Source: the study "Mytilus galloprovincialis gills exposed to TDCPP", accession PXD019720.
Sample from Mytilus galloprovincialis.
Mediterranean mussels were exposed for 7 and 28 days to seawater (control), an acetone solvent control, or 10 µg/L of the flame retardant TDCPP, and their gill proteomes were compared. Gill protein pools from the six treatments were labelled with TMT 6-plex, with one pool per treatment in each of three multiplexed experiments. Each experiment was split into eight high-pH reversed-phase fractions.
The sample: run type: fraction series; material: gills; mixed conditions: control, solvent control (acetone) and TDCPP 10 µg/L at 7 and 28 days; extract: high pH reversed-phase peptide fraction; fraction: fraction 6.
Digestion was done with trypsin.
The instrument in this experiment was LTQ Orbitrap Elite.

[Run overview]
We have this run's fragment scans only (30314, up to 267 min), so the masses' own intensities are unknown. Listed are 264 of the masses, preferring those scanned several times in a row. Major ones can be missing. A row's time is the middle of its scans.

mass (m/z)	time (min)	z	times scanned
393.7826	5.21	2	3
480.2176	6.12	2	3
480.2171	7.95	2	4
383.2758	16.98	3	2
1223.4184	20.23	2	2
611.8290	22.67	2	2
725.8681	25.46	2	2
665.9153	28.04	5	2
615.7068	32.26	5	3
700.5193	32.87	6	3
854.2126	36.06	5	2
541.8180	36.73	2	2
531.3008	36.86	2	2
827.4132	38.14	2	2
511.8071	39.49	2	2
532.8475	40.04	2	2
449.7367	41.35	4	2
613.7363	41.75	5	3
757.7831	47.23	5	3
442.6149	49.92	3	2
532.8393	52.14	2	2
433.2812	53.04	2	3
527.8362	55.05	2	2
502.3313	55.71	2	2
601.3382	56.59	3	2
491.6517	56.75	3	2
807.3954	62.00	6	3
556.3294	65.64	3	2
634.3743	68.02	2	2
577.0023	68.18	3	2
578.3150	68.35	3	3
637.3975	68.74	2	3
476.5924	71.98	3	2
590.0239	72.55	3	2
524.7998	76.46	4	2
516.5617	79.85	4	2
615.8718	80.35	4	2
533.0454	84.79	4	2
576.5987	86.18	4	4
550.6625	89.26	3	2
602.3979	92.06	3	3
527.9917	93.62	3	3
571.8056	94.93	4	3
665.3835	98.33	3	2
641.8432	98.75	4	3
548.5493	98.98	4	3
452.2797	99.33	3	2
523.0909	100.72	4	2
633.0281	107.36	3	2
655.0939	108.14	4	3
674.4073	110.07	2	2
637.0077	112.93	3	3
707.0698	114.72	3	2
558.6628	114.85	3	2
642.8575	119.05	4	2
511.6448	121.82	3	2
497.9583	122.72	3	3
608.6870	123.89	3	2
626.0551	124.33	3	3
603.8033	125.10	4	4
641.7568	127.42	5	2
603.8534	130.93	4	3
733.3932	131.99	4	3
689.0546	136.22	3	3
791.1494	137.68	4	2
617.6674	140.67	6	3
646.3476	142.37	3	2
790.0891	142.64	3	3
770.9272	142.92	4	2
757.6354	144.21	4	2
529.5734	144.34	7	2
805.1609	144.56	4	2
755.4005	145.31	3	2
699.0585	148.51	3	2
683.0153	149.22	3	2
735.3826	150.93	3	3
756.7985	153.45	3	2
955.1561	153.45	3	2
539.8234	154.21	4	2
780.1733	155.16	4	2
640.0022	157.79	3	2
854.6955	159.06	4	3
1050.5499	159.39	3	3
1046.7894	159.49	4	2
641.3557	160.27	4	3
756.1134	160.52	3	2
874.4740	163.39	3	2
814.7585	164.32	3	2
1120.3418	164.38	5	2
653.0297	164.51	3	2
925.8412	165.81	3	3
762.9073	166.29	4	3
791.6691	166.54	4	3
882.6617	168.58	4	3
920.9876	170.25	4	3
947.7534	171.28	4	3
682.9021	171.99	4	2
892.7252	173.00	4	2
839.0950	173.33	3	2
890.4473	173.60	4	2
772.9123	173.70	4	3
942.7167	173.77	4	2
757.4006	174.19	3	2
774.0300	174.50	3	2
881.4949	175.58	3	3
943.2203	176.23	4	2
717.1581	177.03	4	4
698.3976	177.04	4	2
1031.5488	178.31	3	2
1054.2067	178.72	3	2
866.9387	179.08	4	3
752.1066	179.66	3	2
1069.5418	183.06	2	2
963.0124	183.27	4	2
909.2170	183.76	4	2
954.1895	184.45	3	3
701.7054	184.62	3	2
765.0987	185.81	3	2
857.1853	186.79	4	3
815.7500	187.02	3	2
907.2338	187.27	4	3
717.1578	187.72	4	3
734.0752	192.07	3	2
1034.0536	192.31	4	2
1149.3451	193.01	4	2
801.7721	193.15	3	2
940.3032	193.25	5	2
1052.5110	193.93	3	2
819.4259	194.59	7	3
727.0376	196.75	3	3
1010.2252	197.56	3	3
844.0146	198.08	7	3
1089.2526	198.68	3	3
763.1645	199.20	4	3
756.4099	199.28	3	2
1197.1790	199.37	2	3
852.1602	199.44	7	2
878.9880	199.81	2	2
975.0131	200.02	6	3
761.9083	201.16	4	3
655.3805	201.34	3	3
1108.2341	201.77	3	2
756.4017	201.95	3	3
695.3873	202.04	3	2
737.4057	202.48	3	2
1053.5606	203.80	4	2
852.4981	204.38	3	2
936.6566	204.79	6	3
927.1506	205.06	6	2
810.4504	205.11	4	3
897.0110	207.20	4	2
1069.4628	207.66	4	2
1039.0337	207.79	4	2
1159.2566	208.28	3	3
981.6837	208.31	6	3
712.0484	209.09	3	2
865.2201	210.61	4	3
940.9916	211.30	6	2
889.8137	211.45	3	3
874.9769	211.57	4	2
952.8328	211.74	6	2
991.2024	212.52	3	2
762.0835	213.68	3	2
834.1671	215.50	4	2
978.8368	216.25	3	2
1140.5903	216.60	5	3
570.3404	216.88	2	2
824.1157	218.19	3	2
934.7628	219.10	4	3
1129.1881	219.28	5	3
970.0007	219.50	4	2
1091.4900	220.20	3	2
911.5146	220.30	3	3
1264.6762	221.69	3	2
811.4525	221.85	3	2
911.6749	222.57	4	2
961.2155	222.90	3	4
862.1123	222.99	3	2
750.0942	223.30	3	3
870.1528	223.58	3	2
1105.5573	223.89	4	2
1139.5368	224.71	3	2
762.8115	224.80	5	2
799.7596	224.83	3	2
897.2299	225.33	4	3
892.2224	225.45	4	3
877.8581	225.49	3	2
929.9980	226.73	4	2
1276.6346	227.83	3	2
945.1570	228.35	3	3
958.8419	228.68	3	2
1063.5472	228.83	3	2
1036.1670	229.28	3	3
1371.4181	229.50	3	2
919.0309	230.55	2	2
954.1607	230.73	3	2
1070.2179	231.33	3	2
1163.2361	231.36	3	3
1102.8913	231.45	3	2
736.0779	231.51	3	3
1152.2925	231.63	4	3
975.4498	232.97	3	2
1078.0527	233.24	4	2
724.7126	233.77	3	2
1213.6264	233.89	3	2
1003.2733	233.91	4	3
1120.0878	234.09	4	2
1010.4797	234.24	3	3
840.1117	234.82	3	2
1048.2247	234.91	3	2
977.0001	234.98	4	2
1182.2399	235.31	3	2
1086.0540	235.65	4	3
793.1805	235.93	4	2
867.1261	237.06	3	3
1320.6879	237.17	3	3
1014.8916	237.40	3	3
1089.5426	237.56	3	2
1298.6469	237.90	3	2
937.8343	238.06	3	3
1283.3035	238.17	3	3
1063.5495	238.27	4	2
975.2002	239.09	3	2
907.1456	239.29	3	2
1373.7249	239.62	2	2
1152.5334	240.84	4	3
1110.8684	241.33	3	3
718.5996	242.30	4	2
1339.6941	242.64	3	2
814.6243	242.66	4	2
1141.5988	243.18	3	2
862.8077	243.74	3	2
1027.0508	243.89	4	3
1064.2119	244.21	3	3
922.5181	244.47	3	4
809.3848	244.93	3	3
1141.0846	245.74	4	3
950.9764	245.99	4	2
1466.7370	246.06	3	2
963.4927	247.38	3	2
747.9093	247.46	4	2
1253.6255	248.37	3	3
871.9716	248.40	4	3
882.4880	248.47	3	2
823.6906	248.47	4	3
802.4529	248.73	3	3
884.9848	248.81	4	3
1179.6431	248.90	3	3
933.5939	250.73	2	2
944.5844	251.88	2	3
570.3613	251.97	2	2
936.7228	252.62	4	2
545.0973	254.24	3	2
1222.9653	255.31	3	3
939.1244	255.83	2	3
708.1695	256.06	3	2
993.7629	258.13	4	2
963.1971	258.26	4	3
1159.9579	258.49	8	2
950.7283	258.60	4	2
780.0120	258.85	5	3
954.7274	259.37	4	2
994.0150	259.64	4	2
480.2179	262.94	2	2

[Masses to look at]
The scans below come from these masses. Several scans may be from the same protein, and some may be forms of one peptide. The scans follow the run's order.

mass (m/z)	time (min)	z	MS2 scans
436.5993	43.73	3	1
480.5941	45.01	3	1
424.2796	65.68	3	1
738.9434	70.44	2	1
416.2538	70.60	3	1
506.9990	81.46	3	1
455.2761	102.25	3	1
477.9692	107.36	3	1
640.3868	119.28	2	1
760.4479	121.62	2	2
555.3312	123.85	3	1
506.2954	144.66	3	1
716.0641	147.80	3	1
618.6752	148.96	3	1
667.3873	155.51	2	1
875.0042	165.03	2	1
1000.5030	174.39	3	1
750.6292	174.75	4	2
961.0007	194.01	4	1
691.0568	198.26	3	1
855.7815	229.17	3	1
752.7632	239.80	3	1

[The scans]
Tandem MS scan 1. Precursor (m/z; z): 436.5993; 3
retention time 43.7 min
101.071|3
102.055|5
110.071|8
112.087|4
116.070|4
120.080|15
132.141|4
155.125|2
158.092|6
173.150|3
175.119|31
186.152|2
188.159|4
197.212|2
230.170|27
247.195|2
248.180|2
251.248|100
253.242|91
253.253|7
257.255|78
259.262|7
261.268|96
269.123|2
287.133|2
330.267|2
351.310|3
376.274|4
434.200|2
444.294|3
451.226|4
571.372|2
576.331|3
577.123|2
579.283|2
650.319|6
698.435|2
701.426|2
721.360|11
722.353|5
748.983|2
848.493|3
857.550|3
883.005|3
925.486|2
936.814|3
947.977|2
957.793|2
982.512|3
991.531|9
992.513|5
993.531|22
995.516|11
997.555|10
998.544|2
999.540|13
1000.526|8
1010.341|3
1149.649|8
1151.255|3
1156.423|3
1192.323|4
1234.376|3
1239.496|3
Fragment assignments: 101.07: Imm-Q, 102.06: Imm-E, 112.09: Imm-R-NH3, 120.08: Imm-F, 158.09: y1-NH3, 175.12: y1, 230.17: cleaved tag, 287.13: y2-NH3, 434.20: y3-NH3, 451.23: y3, 579.28: y4, 650.32: y5, 721.36: y6, 857.55: b4
What it could be:
1. (tmt)-K(tmt)AAQFER | probable, 90%
Source protein: ADP-ribosylation factor GTPase-activating protein 2/3 (MGAL_10B027354, A0A8B6GV74)

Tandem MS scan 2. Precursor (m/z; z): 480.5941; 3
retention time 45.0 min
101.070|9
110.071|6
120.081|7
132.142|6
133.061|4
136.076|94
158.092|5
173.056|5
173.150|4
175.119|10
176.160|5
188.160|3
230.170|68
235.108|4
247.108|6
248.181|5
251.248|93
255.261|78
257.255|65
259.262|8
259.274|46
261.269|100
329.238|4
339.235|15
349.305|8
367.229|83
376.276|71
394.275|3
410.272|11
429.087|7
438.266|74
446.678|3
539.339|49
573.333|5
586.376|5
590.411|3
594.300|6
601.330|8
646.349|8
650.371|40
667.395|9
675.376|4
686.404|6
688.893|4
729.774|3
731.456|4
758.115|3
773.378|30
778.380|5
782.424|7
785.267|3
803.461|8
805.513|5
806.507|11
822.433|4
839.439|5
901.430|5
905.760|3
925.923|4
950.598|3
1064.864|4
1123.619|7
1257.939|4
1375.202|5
Fragment assignments: 101.07: Imm-Q, 110.07: Imm-H, 136.08: Imm-Y, 173.06: int. GD, 230.17: cleaved tag, 235.11: int. AY, 339.24: a1, 367.23: b1, 376.28: y1, 410.27: a2, 438.27: b2, 539.34: y2, 573.33: a3, 601.33: b3, 650.37: y3-NH3, 667.40: y3, 773.38: b5, 782.42: y4, 839.44: y5, 901.43: b6
What it could be:
1. (tmt)-HAYGDQYK(tmt) | confident, 99%
Source protein: isocitrate dehydrogenase (NADP(+)) (MGAL_10B082744, A0A8B6C864)

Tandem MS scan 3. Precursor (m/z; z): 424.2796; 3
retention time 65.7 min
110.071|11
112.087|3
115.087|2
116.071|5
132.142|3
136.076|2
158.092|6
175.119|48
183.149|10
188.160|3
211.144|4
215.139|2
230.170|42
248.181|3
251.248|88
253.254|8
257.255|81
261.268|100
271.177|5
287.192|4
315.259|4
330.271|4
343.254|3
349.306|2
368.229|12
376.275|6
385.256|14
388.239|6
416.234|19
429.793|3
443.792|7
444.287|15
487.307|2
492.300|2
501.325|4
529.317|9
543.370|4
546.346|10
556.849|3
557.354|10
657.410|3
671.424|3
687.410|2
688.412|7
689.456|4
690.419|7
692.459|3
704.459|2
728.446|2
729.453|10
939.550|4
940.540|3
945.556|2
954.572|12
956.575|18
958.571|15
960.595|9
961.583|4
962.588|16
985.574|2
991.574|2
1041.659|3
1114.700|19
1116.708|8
Fragment assignments: 112.09: Imm-R-NH3, 158.09: y1-NH3, 175.12: y1, 230.17: cleaved tag, 271.18: y2-NH3, 287.19: b1, 368.23: y3-NH3, 385.26: y3, 388.24: a2, 416.23: b2, 443.79: b4^2, 501.33: a3, 529.32: b3
What it could be:
1. (tmt)-GELK(tmt)PLR | likely, 65%
Source protein: Alanine--tRNA ligase (MGAL_10B044432, A0A8B6C9A5), if the peptide is right

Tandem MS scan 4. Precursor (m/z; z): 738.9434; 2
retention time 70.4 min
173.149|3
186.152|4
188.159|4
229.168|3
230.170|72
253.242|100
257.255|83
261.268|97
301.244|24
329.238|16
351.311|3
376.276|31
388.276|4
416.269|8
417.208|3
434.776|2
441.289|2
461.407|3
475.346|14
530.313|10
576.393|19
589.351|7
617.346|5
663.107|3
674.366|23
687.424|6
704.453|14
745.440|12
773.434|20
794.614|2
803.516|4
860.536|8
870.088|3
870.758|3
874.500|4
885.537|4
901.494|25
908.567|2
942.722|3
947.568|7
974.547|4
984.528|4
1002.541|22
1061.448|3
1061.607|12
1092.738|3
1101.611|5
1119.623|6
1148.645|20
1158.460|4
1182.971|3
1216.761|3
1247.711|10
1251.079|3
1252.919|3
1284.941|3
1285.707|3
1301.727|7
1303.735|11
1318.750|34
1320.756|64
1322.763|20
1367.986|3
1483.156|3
Fragment assignments: 230.17: cleaved tag, 301.24: a1, 329.24: b1, 376.28: y1, 388.28: a2, 416.27: b2, 475.35: y2, 530.31: b3, 576.39: y3, 589.35: a4, 617.35: b4, 674.37: b5, 687.42: y4-NH3, 704.45: y4, 745.44: a6, 773.43: b6, 803.52: y5, 860.54: y6, 901.49: b7, 947.57: y7, 974.55: a8, 984.53: b8-H2O, 1002.54: b8, 1061.61: y8, 1101.61: b9, 1148.65: y9
What it could be:
1. (tmt)-VSNSGVQTVK(tmt) | confident, 99%
Source protein: Uncharacterized protein (MGAL_10B066059, A0A8B6BJB1)

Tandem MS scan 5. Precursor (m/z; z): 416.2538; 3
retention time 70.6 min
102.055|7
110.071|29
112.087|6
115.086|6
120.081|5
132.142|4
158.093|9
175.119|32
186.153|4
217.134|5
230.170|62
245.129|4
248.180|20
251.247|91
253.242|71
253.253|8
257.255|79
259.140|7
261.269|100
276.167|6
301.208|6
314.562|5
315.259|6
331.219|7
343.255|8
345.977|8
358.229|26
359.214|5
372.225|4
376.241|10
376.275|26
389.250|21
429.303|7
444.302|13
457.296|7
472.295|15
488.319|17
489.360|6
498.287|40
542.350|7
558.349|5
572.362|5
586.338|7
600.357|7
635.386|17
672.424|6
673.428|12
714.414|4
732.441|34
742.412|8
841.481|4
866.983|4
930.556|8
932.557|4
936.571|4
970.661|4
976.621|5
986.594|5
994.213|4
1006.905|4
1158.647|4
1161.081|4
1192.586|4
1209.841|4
Fragment assignments: 102.06: Imm-E, 112.09: Imm-R-NH3, 120.08: Imm-F, 158.09: y1-NH3, 175.12: y1, 230.17: cleaved tag, 259.14: y2-NH3, 276.17: y2, 331.22: a1, 359.21: b1, 372.23: y3-NH3, 389.25: y3, 488.32: y4, 498.29: b2-NH3, 635.39: y5, 732.44: y6, 742.41: b4-NH3, 841.48: b5-NH3
What it could be:
1. (tmt)-ERPFVLTR | confident, 99%
Source protein: Neutral alpha-glucosidase AB (MGAL_10B088361, A0A8B6E2Z9)

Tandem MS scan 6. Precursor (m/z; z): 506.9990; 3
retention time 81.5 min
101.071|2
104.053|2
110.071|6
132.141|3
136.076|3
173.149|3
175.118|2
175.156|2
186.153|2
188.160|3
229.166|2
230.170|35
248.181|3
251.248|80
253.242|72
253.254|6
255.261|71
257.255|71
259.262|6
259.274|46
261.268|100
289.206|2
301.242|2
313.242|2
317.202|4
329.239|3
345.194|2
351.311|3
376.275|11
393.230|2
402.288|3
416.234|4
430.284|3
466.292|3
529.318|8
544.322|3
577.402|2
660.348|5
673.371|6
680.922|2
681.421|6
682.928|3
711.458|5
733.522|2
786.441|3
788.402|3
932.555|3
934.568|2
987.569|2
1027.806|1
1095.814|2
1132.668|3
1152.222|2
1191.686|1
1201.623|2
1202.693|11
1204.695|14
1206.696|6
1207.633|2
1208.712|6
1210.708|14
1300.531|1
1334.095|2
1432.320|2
Fragment assignments: 230.17: cleaved tag, 289.21: a1, 317.20: b1, 376.28: y1, 402.29: a2, 430.28: b2, 544.32: b3, 673.37: b4, 733.52: y2, 786.44: b5
What it could be:
1. (tmt)-SINELK(tmt)K(tmt) | probable, 90%
Source protein: Alanine--tRNA ligase (MGAL_10B044432, A0A8B6C9A5)

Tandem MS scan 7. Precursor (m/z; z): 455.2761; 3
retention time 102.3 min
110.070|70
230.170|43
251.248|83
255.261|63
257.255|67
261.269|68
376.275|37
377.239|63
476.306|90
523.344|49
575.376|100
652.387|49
Fragment assignments: 110.07: Imm-H, 230.17: cleaved tag, 376.28: y1, 377.24: b1, 476.31: b2, 523.34: y2, 575.38: b3, 652.39: y3
What it could be:
1. (tmt)-FVVHEFK(tmt) | confident, 99%
Source protein: Alanine--tRNA ligase (MGAL_10B044432, A0A8B6C9A5)

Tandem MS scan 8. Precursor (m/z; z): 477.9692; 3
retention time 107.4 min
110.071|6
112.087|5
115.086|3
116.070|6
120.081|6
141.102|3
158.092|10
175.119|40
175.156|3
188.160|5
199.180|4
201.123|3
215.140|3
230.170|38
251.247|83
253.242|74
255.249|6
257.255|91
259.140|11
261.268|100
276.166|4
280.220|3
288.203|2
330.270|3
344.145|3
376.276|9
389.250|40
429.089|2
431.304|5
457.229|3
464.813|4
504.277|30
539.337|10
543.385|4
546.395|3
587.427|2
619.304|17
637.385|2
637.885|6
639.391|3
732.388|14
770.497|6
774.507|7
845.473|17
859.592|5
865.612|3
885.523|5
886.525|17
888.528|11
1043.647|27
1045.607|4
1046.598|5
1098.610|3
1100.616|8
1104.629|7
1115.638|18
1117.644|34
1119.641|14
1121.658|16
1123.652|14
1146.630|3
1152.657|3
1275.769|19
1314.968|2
Fragment assignments: 112.09: Imm-R-NH3, 158.09: y1-NH3, 175.12: y1, 230.17: cleaved tag, 259.14: y2-NH3, 276.17: y2, 344.15: int. IDD, 389.25: y3, 457.23: int. LIDD, 464.81: b4^2, 504.28: y4, 587.43: b1, 619.30: y5, 732.39: y6, 845.47: y7, 1043.65: b5
What it could be:
1. (tmt)-K(tmt)LIDDLTR | confident, 99%
Source protein: Uncharacterized protein (MGAL_10B066059, A0A8B6BJB1)

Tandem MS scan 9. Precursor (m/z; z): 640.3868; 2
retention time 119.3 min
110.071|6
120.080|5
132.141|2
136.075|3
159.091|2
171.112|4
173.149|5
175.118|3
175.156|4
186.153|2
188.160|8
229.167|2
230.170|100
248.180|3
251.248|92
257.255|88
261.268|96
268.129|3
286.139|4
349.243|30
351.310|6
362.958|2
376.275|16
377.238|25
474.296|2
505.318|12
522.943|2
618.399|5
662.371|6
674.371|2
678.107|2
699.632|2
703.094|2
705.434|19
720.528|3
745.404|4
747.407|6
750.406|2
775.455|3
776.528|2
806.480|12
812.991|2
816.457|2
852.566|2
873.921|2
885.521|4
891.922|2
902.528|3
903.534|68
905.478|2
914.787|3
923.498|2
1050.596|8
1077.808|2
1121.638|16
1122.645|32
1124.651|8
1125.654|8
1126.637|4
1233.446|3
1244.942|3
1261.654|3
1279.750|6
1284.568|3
Fragment assignments: 120.08: Imm-F, 230.17: cleaved tag, 268.13: int. PTS-H2O, 286.14: int. PTS, 349.24: a1, 376.28: y1, 377.24: b1, 474.30: b2, 505.32: y2, 618.40: y3, 662.37: b4, 705.43: y4, 775.46: b5, 806.48: y5, 885.52: y6-H2O, 903.53: y6
What it could be:
1. (tmt)-FPTSLEK(tmt) | confident, 99%
Source protein: L-fuconate dehydratase (MGAL_10B032926, A0A8B6GRW0)

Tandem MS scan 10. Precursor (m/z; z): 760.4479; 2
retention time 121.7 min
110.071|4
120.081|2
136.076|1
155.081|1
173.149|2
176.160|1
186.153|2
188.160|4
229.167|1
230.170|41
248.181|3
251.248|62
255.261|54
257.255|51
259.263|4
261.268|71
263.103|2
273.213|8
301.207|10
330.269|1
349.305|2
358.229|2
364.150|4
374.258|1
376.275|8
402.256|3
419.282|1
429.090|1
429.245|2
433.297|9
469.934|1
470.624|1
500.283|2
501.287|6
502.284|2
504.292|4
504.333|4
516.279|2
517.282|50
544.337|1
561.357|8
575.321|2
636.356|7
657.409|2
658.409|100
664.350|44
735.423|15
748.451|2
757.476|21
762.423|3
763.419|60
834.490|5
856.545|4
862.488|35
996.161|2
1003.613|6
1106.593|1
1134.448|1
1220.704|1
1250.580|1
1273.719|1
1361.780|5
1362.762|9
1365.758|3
Fragment assignments: 120.08: Imm-F, 155.08: int. PG, 230.17: cleaved tag, 263.10: int. DF, 273.21: a1, 301.21: b1, 364.15: int. TDF, 374.26: a2, 376.28: y1, 402.26: b2, 433.30: y2, 504.33: y3, 517.28: b3, 561.36: y4, 636.36: a4, 658.41: y5, 664.35: b4, 735.42: a5, 757.48: y6, 763.42: b5, 834.49: a6, 856.55: y7, 862.49: b6, 1003.61: y8
What it could be:
1. (tmt)-ATDFVVPGAGK(tmt) | confident, 99%
Source protein: isocitrate dehydrogenase (NADP(+)) (MGAL_10B082744, A0A8B6C864)

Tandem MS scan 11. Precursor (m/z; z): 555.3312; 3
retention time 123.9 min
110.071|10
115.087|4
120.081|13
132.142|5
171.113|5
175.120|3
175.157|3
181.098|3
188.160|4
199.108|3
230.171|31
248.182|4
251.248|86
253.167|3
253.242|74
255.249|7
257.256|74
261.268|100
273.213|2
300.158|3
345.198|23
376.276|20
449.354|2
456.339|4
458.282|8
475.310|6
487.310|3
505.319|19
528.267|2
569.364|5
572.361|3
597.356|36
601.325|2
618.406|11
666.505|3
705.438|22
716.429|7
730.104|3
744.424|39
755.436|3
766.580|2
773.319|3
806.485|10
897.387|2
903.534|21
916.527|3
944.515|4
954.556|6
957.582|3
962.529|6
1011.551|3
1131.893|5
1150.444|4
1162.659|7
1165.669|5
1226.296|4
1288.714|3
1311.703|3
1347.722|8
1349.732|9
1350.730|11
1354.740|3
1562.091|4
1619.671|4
Compared with scan 9, the neutral mass is about 384.21 Da heavier. Recurring here: that scan's y1, y2, y3, y4, y5 and y6.
Fragment assignments: 120.08: Imm-F, 230.17: cleaved tag, 253.17: y2^2, 345.20: b1, 376.28: y1, 458.28: b2, 487.31: y2-H2O, 505.32: y2, 528.27: int. PTSLE, 597.36: b3-NH3, 618.41: y3, 705.44: y4, 744.42: b4-NH3, 806.49: y5, 903.53: y6, 1288.71: b9
What it could be:
1. (tmt)-DIRFPTSLEK(tmt) | confident, 99%
Source protein: L-fuconate dehydratase (MGAL_10B032926, A0A8B6GRW0)

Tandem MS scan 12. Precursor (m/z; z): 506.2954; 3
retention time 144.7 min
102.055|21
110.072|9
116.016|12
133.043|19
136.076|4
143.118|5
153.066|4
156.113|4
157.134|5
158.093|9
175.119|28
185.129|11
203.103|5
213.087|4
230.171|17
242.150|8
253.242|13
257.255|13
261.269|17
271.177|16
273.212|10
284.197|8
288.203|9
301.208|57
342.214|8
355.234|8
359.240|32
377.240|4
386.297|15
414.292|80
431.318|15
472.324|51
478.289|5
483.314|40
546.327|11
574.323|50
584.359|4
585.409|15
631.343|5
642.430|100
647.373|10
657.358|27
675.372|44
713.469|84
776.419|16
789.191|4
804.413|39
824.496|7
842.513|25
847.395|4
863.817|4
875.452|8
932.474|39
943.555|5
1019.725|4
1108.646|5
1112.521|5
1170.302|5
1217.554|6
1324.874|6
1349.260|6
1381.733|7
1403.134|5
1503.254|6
Fragment assignments: no assignments
What it could be: no peptide assigned

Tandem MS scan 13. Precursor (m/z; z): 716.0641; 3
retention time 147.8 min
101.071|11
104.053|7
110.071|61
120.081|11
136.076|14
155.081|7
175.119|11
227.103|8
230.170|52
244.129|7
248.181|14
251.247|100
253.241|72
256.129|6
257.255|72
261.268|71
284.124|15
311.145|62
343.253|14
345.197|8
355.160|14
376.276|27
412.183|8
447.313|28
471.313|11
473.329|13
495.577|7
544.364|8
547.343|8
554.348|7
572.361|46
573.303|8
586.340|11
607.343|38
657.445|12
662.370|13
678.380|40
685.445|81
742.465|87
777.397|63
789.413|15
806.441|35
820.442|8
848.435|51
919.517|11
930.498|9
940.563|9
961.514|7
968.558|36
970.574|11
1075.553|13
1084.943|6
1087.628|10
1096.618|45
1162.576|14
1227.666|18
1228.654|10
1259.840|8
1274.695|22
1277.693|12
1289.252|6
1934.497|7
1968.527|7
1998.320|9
Fragment assignments: 101.07: Imm-Q, 104.05: Imm-M, 230.17: cleaved tag, 284.12: int. GPE, 343.25: b1, 355.16: int. PEQ, 376.28: y1, 412.18: int. GPEQ, 447.31: y2, 471.31: b2, 544.36: a3, 554.35: b3-H2O, 572.36: b3, 607.34: y3, 657.45: a4, 678.38: y4, 685.45: b4, 742.47: b5, 789.41: y5-NH3, 806.44: y5, 919.52: y6, 940.56: a7, 968.56: b7, 1096.62: b8, 1227.67: b9
What it could be:
1. (tmt)-LQTIGPEQMIQAC(cam)AK(tmt) | confident, 99%
Source protein: RING-type E3 ubiquitin transferase (MGAL_10B066650, A0A8B6ES16)

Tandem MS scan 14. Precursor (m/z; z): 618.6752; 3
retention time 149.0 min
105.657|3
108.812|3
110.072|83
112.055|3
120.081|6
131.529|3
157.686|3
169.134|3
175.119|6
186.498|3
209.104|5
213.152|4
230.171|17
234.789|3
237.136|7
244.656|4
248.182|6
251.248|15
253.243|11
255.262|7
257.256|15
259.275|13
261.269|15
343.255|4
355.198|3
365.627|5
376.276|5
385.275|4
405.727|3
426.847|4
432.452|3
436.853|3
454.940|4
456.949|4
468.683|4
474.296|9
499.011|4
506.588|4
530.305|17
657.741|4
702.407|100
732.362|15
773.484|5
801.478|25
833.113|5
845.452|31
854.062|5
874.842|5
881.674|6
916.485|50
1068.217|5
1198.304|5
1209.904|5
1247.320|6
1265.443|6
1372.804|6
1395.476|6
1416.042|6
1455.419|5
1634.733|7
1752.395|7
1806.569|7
Fragment assignments: 110.07: Imm-H, 175.12: y1, 209.10: int. HA, 230.17: cleaved tag, 237.14: int. VH, 343.26: b1, 474.30: b2, 530.31: y4, 702.41: b4, 732.36: y6, 773.48: a5, 801.48: b5, 845.45: y7, 916.49: y8
What it could be:
1. (tmt)-IMLDVHAISDLQNR | confident, 99%
Source protein: Alanine--tRNA ligase (MGAL_10B044432, A0A8B6C9A5)

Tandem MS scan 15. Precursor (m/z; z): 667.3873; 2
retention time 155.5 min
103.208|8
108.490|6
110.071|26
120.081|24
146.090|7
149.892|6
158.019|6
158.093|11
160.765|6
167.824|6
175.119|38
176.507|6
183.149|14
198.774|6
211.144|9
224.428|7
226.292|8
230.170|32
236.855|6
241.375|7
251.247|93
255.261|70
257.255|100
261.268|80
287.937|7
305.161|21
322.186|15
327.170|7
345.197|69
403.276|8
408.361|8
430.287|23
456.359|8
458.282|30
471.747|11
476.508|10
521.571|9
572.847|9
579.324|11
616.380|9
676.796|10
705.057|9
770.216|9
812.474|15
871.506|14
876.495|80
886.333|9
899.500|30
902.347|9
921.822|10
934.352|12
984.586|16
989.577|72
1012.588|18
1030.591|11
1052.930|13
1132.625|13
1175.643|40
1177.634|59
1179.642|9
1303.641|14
Fragment assignments: 120.08: Imm-F, 158.09: y1-NH3, 175.12: y1, 230.17: cleaved tag, 305.16: y2-NH3, 322.19: y2, 345.20: b1, 430.29: a2, 458.28: b2, 579.32: y5, 812.47: b6, 871.51: a7, 876.50: y8, 899.50: b7, 984.59: a8, 989.58: y9, 1012.59: b8
What it could be:
1. (tmt)-DLPLSGSLFR | confident, 99%
Source protein: Regucalcin (MGAL_10B065529, A0A8B6FUY4)

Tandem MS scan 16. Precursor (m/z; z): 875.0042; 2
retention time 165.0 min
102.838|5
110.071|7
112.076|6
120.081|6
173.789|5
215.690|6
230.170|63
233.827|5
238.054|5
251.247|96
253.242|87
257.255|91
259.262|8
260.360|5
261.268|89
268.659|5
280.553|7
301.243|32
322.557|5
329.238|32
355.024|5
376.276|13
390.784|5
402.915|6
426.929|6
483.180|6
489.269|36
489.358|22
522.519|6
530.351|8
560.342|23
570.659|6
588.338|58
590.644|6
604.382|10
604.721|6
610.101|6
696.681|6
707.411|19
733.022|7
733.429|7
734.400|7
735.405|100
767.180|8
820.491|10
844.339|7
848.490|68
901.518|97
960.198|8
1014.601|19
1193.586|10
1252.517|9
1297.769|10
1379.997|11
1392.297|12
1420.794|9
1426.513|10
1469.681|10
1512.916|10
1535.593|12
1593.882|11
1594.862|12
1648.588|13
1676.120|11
Fragment assignments: 120.08: Imm-F, 230.17: cleaved tag, 301.24: a1, 329.24: b1, 376.28: y1, 489.27: b2, 489.36: y2, 560.34: a3, 588.34: b3, 604.38: y3, 707.41: a4, 733.43: y4, 735.41: b4, 820.49: a5, 848.49: b5, 901.52: y6, 1014.60: y7
What it could be:
1. (tmt)-VC(cam)VFIPAEDLK(tmt) | confident, 99%
Source protein: RING-type E3 ubiquitin transferase (MGAL_10B066650, A0A8B6ES16)

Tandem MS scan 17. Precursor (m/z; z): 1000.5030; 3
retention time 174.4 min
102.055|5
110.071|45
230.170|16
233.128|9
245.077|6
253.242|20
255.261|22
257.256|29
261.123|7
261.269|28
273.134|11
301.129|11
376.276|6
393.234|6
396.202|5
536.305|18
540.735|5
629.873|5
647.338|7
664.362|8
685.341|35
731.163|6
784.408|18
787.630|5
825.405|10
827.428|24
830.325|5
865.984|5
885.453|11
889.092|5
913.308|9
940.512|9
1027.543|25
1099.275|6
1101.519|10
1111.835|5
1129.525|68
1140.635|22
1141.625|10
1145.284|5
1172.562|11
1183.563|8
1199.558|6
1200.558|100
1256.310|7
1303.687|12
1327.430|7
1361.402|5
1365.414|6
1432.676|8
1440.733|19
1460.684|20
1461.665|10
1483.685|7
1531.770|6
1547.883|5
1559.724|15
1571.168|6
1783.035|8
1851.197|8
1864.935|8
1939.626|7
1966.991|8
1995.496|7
Fragment assignments: 102.06: Imm-E, 110.07: Imm-H, 230.17: cleaved tag, 233.13: int. PY-CO, 245.08: int. DE, 261.12: int. PY, 273.13: int. HY-CO, 301.13: int. HY, 376.28: y1, 393.23: b1, 536.31: y2, 647.34: y3-NH3, 664.36: y3, 685.34: b3, 784.41: b4, 827.43: y4, 885.45: b5, 940.51: y5, 1027.54: y6, 1129.53: b7, 1140.64: y7, 1172.56: a8, 1200.56: b8, 1303.69: y8, 1432.68: a10, 1440.73: y9, 1460.68: b10
What it could be:
1. (tmt)-YYEVTDEAPYVHYLSLYQC(cam)K(tmt) | confident, 99%
Source protein: Coronin-1B/1C/6 (MGAL_10B050757, A0A8B6EMU2)

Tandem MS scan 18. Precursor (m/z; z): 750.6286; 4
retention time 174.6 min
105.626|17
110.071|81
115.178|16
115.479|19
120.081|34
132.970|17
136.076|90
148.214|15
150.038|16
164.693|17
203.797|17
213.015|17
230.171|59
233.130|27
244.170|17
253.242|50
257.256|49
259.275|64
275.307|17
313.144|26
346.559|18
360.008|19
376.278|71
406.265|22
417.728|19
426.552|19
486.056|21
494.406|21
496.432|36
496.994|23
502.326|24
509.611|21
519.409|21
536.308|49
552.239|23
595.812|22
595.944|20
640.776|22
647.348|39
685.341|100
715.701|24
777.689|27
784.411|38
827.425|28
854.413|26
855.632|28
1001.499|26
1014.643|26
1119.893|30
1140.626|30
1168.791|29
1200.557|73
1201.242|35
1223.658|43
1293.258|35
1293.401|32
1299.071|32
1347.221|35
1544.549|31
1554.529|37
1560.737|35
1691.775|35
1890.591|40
Same neutral mass as scan 17, in a different charge state and at about the same time. Shared peaks include that scan's b3, b4, b8, y1, y2, y4 and y7.
Fragment assignments: 110.07: Imm-H, 136.08: Imm-Y, 230.17: cleaved tag, 376.28: y1, 536.31: y2, 647.35: y3-NH3, 685.34: b3, 784.41: b4, 827.43: y4, 1140.63: y7, 1200.56: b8
What it could be:
1. (tmt)-YYEVTDEAPYVHYLSLYQC(cam)K(tmt) | probable, 90%
Source protein: Coronin-1B/1C/6 (MGAL_10B050757, A0A8B6EMU2)

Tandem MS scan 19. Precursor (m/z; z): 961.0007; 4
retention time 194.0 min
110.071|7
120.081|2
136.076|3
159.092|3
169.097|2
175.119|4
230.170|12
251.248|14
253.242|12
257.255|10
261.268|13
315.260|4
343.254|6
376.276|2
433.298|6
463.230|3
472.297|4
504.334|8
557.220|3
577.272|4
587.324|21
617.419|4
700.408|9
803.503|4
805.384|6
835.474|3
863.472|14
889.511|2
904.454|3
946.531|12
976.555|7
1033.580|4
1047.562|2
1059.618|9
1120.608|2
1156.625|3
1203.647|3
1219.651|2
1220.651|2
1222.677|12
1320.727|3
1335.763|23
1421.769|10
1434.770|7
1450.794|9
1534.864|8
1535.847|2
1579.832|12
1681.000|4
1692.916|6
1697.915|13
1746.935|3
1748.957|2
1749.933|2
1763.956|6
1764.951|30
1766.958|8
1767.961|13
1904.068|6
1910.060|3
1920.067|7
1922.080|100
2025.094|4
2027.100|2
Fragment assignments: 120.08: Imm-F, 136.08: Imm-Y, 159.09: Imm-W, 230.17: cleaved tag, 376.28: y1, 433.30: y2, 504.33: y3, 617.42: y4, 803.50: b3, 1047.56: y7, 1219.65: y9, 1220.65: y9 isotope, 1421.77: b8, 1534.86: b9, 1697.92: b10
What it could be:
1. (tmt)-K(tmt)SELFQDDLYPDTAGDTPAVTADEWLAGK(tmt) | probable, 90%
Source protein: Coronin-1B/1C/6 (MGAL_10B050757, A0A8B6EMU2)

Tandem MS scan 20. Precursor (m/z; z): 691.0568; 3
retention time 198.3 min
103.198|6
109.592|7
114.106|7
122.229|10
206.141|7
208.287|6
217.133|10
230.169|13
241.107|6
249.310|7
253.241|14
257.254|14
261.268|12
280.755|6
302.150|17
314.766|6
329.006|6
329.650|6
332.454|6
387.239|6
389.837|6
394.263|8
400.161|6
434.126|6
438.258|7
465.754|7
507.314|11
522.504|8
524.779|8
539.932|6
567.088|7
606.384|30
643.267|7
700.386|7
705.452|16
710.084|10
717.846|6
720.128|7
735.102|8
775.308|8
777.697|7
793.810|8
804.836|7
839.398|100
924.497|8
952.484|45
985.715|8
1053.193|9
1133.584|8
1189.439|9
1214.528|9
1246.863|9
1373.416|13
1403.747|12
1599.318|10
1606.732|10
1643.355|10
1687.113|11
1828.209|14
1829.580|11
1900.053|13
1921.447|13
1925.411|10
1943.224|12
Fragment assignments: 230.17: cleaved tag, 302.15: int. PFG, 507.31: y2, 606.38: y3, 705.45: y4, 839.40: b5, 952.48: b6
What it could be:
1. (tmt)-YTTEDIPFGLVVMK(tmt) | probable, 90%
Source protein: Opine dehydrogenase domain-containing protein (MGAL_10B022200, A0A8B6EE00)

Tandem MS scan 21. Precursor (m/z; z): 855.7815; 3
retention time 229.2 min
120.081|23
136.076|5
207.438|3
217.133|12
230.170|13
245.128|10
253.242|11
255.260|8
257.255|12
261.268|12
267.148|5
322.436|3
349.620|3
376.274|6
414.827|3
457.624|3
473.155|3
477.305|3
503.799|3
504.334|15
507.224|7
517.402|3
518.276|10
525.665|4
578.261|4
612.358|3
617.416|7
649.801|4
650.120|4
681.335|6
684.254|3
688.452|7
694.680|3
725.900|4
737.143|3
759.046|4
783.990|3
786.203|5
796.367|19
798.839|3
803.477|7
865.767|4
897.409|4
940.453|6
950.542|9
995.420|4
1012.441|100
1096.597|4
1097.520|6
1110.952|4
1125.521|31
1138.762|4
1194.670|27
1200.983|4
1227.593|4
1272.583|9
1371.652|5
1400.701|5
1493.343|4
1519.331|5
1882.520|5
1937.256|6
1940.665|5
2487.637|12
Fragment assignments: 120.08: Imm-F, 136.08: Imm-Y, 217.13: int. PF-CO, 230.17: cleaved tag, 245.13: int. PF, 376.27: y1, 504.33: y2, 507.22: int. PFFD, 518.28: b3, 578.26: int. PFFDA, 617.42: y3, 681.34: b4, 688.45: y4, 796.37: b5, 803.48: y5, 897.41: b6, 950.54: y6, 995.42: b7-NH3, 1012.44: b7, 1097.52: a8, 1125.52: b8, 1194.67: y8, 1272.58: b9, 1371.65: b10
What it could be:
1. (tmt)-SSNYDTDLFVPFFDAIQK(tmt) | confident, 99%
Source protein: Alanine--tRNA ligase (MGAL_10B044432, A0A8B6C9A5)

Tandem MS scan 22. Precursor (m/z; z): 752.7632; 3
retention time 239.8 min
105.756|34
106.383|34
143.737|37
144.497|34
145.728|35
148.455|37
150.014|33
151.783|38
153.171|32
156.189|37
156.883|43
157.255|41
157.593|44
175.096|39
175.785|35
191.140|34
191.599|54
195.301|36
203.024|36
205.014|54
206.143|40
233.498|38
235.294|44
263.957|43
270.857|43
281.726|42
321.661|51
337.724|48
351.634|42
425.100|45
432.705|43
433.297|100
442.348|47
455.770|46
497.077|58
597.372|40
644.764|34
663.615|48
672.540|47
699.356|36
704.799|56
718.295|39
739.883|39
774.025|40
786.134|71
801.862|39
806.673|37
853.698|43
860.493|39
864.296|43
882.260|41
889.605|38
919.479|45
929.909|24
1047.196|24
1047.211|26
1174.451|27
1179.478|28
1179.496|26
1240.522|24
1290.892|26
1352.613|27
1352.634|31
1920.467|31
Fragment assignments: no assignments
What it could be: not identified

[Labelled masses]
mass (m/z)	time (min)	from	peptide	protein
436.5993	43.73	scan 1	(tmt)-K(tmt)AAQFER	ADP-ribosylation factor GTPase-activating protein 2/3 (A0A8B6GV74)
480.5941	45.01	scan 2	(tmt)-HAYGDQYK(tmt)	isocitrate dehydrogenase (NADP(+)) (A0A8B6C864)
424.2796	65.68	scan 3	(tmt)-GELK(tmt)PLR (uncertain)	Alanine--tRNA ligase (A0A8B6C9A5), if the peptide is right
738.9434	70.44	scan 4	(tmt)-VSNSGVQTVK(tmt)	Uncharacterized protein (A0A8B6BJB1)
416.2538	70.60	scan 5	(tmt)-ERPFVLTR	Neutral alpha-glucosidase AB (A0A8B6E2Z9)
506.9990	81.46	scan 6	(tmt)-SINELK(tmt)K(tmt)	Alanine--tRNA ligase (A0A8B6C9A5)
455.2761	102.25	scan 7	(tmt)-FVVHEFK(tmt)	Alanine--tRNA ligase (A0A8B6C9A5)
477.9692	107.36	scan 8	(tmt)-K(tmt)LIDDLTR	Uncharacterized protein (A0A8B6BJB1)
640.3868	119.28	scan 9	(tmt)-FPTSLEK(tmt)	L-fuconate dehydratase (A0A8B6GRW0)
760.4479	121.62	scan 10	(tmt)-ATDFVVPGAGK(tmt)	isocitrate dehydrogenase (NADP(+)) (A0A8B6C864)
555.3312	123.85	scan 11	(tmt)-DIRFPTSLEK(tmt)	L-fuconate dehydratase (A0A8B6GRW0)
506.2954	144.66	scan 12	not assigned	-
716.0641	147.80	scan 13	(tmt)-LQTIGPEQMIQAC(cam)AK(tmt)	RING-type E3 ubiquitin transferase (A0A8B6ES16)
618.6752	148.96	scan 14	(tmt)-IMLDVHAISDLQNR	Alanine--tRNA ligase (A0A8B6C9A5)
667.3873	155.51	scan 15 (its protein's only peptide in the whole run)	(tmt)-DLPLSGSLFR	Regucalcin (A0A8B6FUY4) (rests on one peptide)
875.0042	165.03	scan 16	(tmt)-VC(cam)VFIPAEDLK(tmt)	RING-type E3 ubiquitin transferase (A0A8B6ES16)
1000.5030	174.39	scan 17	(tmt)-YYEVTDEAPYVHYLSLYQC(cam)K(tmt)	Coronin-1B/1C/6 (A0A8B6EMU2)
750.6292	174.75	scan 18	(tmt)-YYEVTDEAPYVHYLSLYQC(cam)K(tmt)	Coronin-1B/1C/6 (A0A8B6EMU2)
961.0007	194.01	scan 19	(tmt)-K(tmt)SELFQDDLYPDTAGDTPAVTADEWLAGK(tmt)	Coronin-1B/1C/6 (A0A8B6EMU2)
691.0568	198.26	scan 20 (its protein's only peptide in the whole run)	(tmt)-YTTEDIPFGLVVMK(tmt)	Opine dehydrogenase domain-containing protein (A0A8B6EE00) (rests on one peptide)
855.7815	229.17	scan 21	(tmt)-SSNYDTDLFVPFFDAIQK(tmt)	Alanine--tRNA ligase (A0A8B6C9A5)
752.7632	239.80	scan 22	not assigned	-

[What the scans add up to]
- Scans 2 and 10: 2 peptides of isocitrate dehydrogenase (NADP(+)) (MGAL_10B082744, A0A8B6C864). These scans cover residues 157-175 of its 435 residues.
- Scans 4 and 8: 2 peptides of Uncharacterized protein (MGAL_10B066059, A0A8B6BJB1). These scans cover residues 92-101 and 166-173 of its 631 residues.
- Scans 6, 7, 14 and 21: 4 peptides of Alanine--tRNA ligase (MGAL_10B044432, A0A8B6C9A5). These scans cover residues 254-271, 462-475, 769-775 and 857-863 of its 964 residues. Scan 3 may belong here too.
- Scans 9 and 11: 2 peptides of L-fuconate dehydratase (MGAL_10B032926, A0A8B6GRW0). These scans cover residues 14-23 of its 393 residues.
- Scans 13 and 16: 2 peptides of RING-type E3 ubiquitin transferase (MGAL_10B066650, A0A8B6ES16). These scans cover residues 264-274 and 445-459 of its 859 residues.
- Scans 17, 18 and 19: 2 peptides of Coronin-1B/1C/6 (MGAL_10B050757, A0A8B6EMU2). These scans cover residues 81-100 and 143-171 of its 303 residues.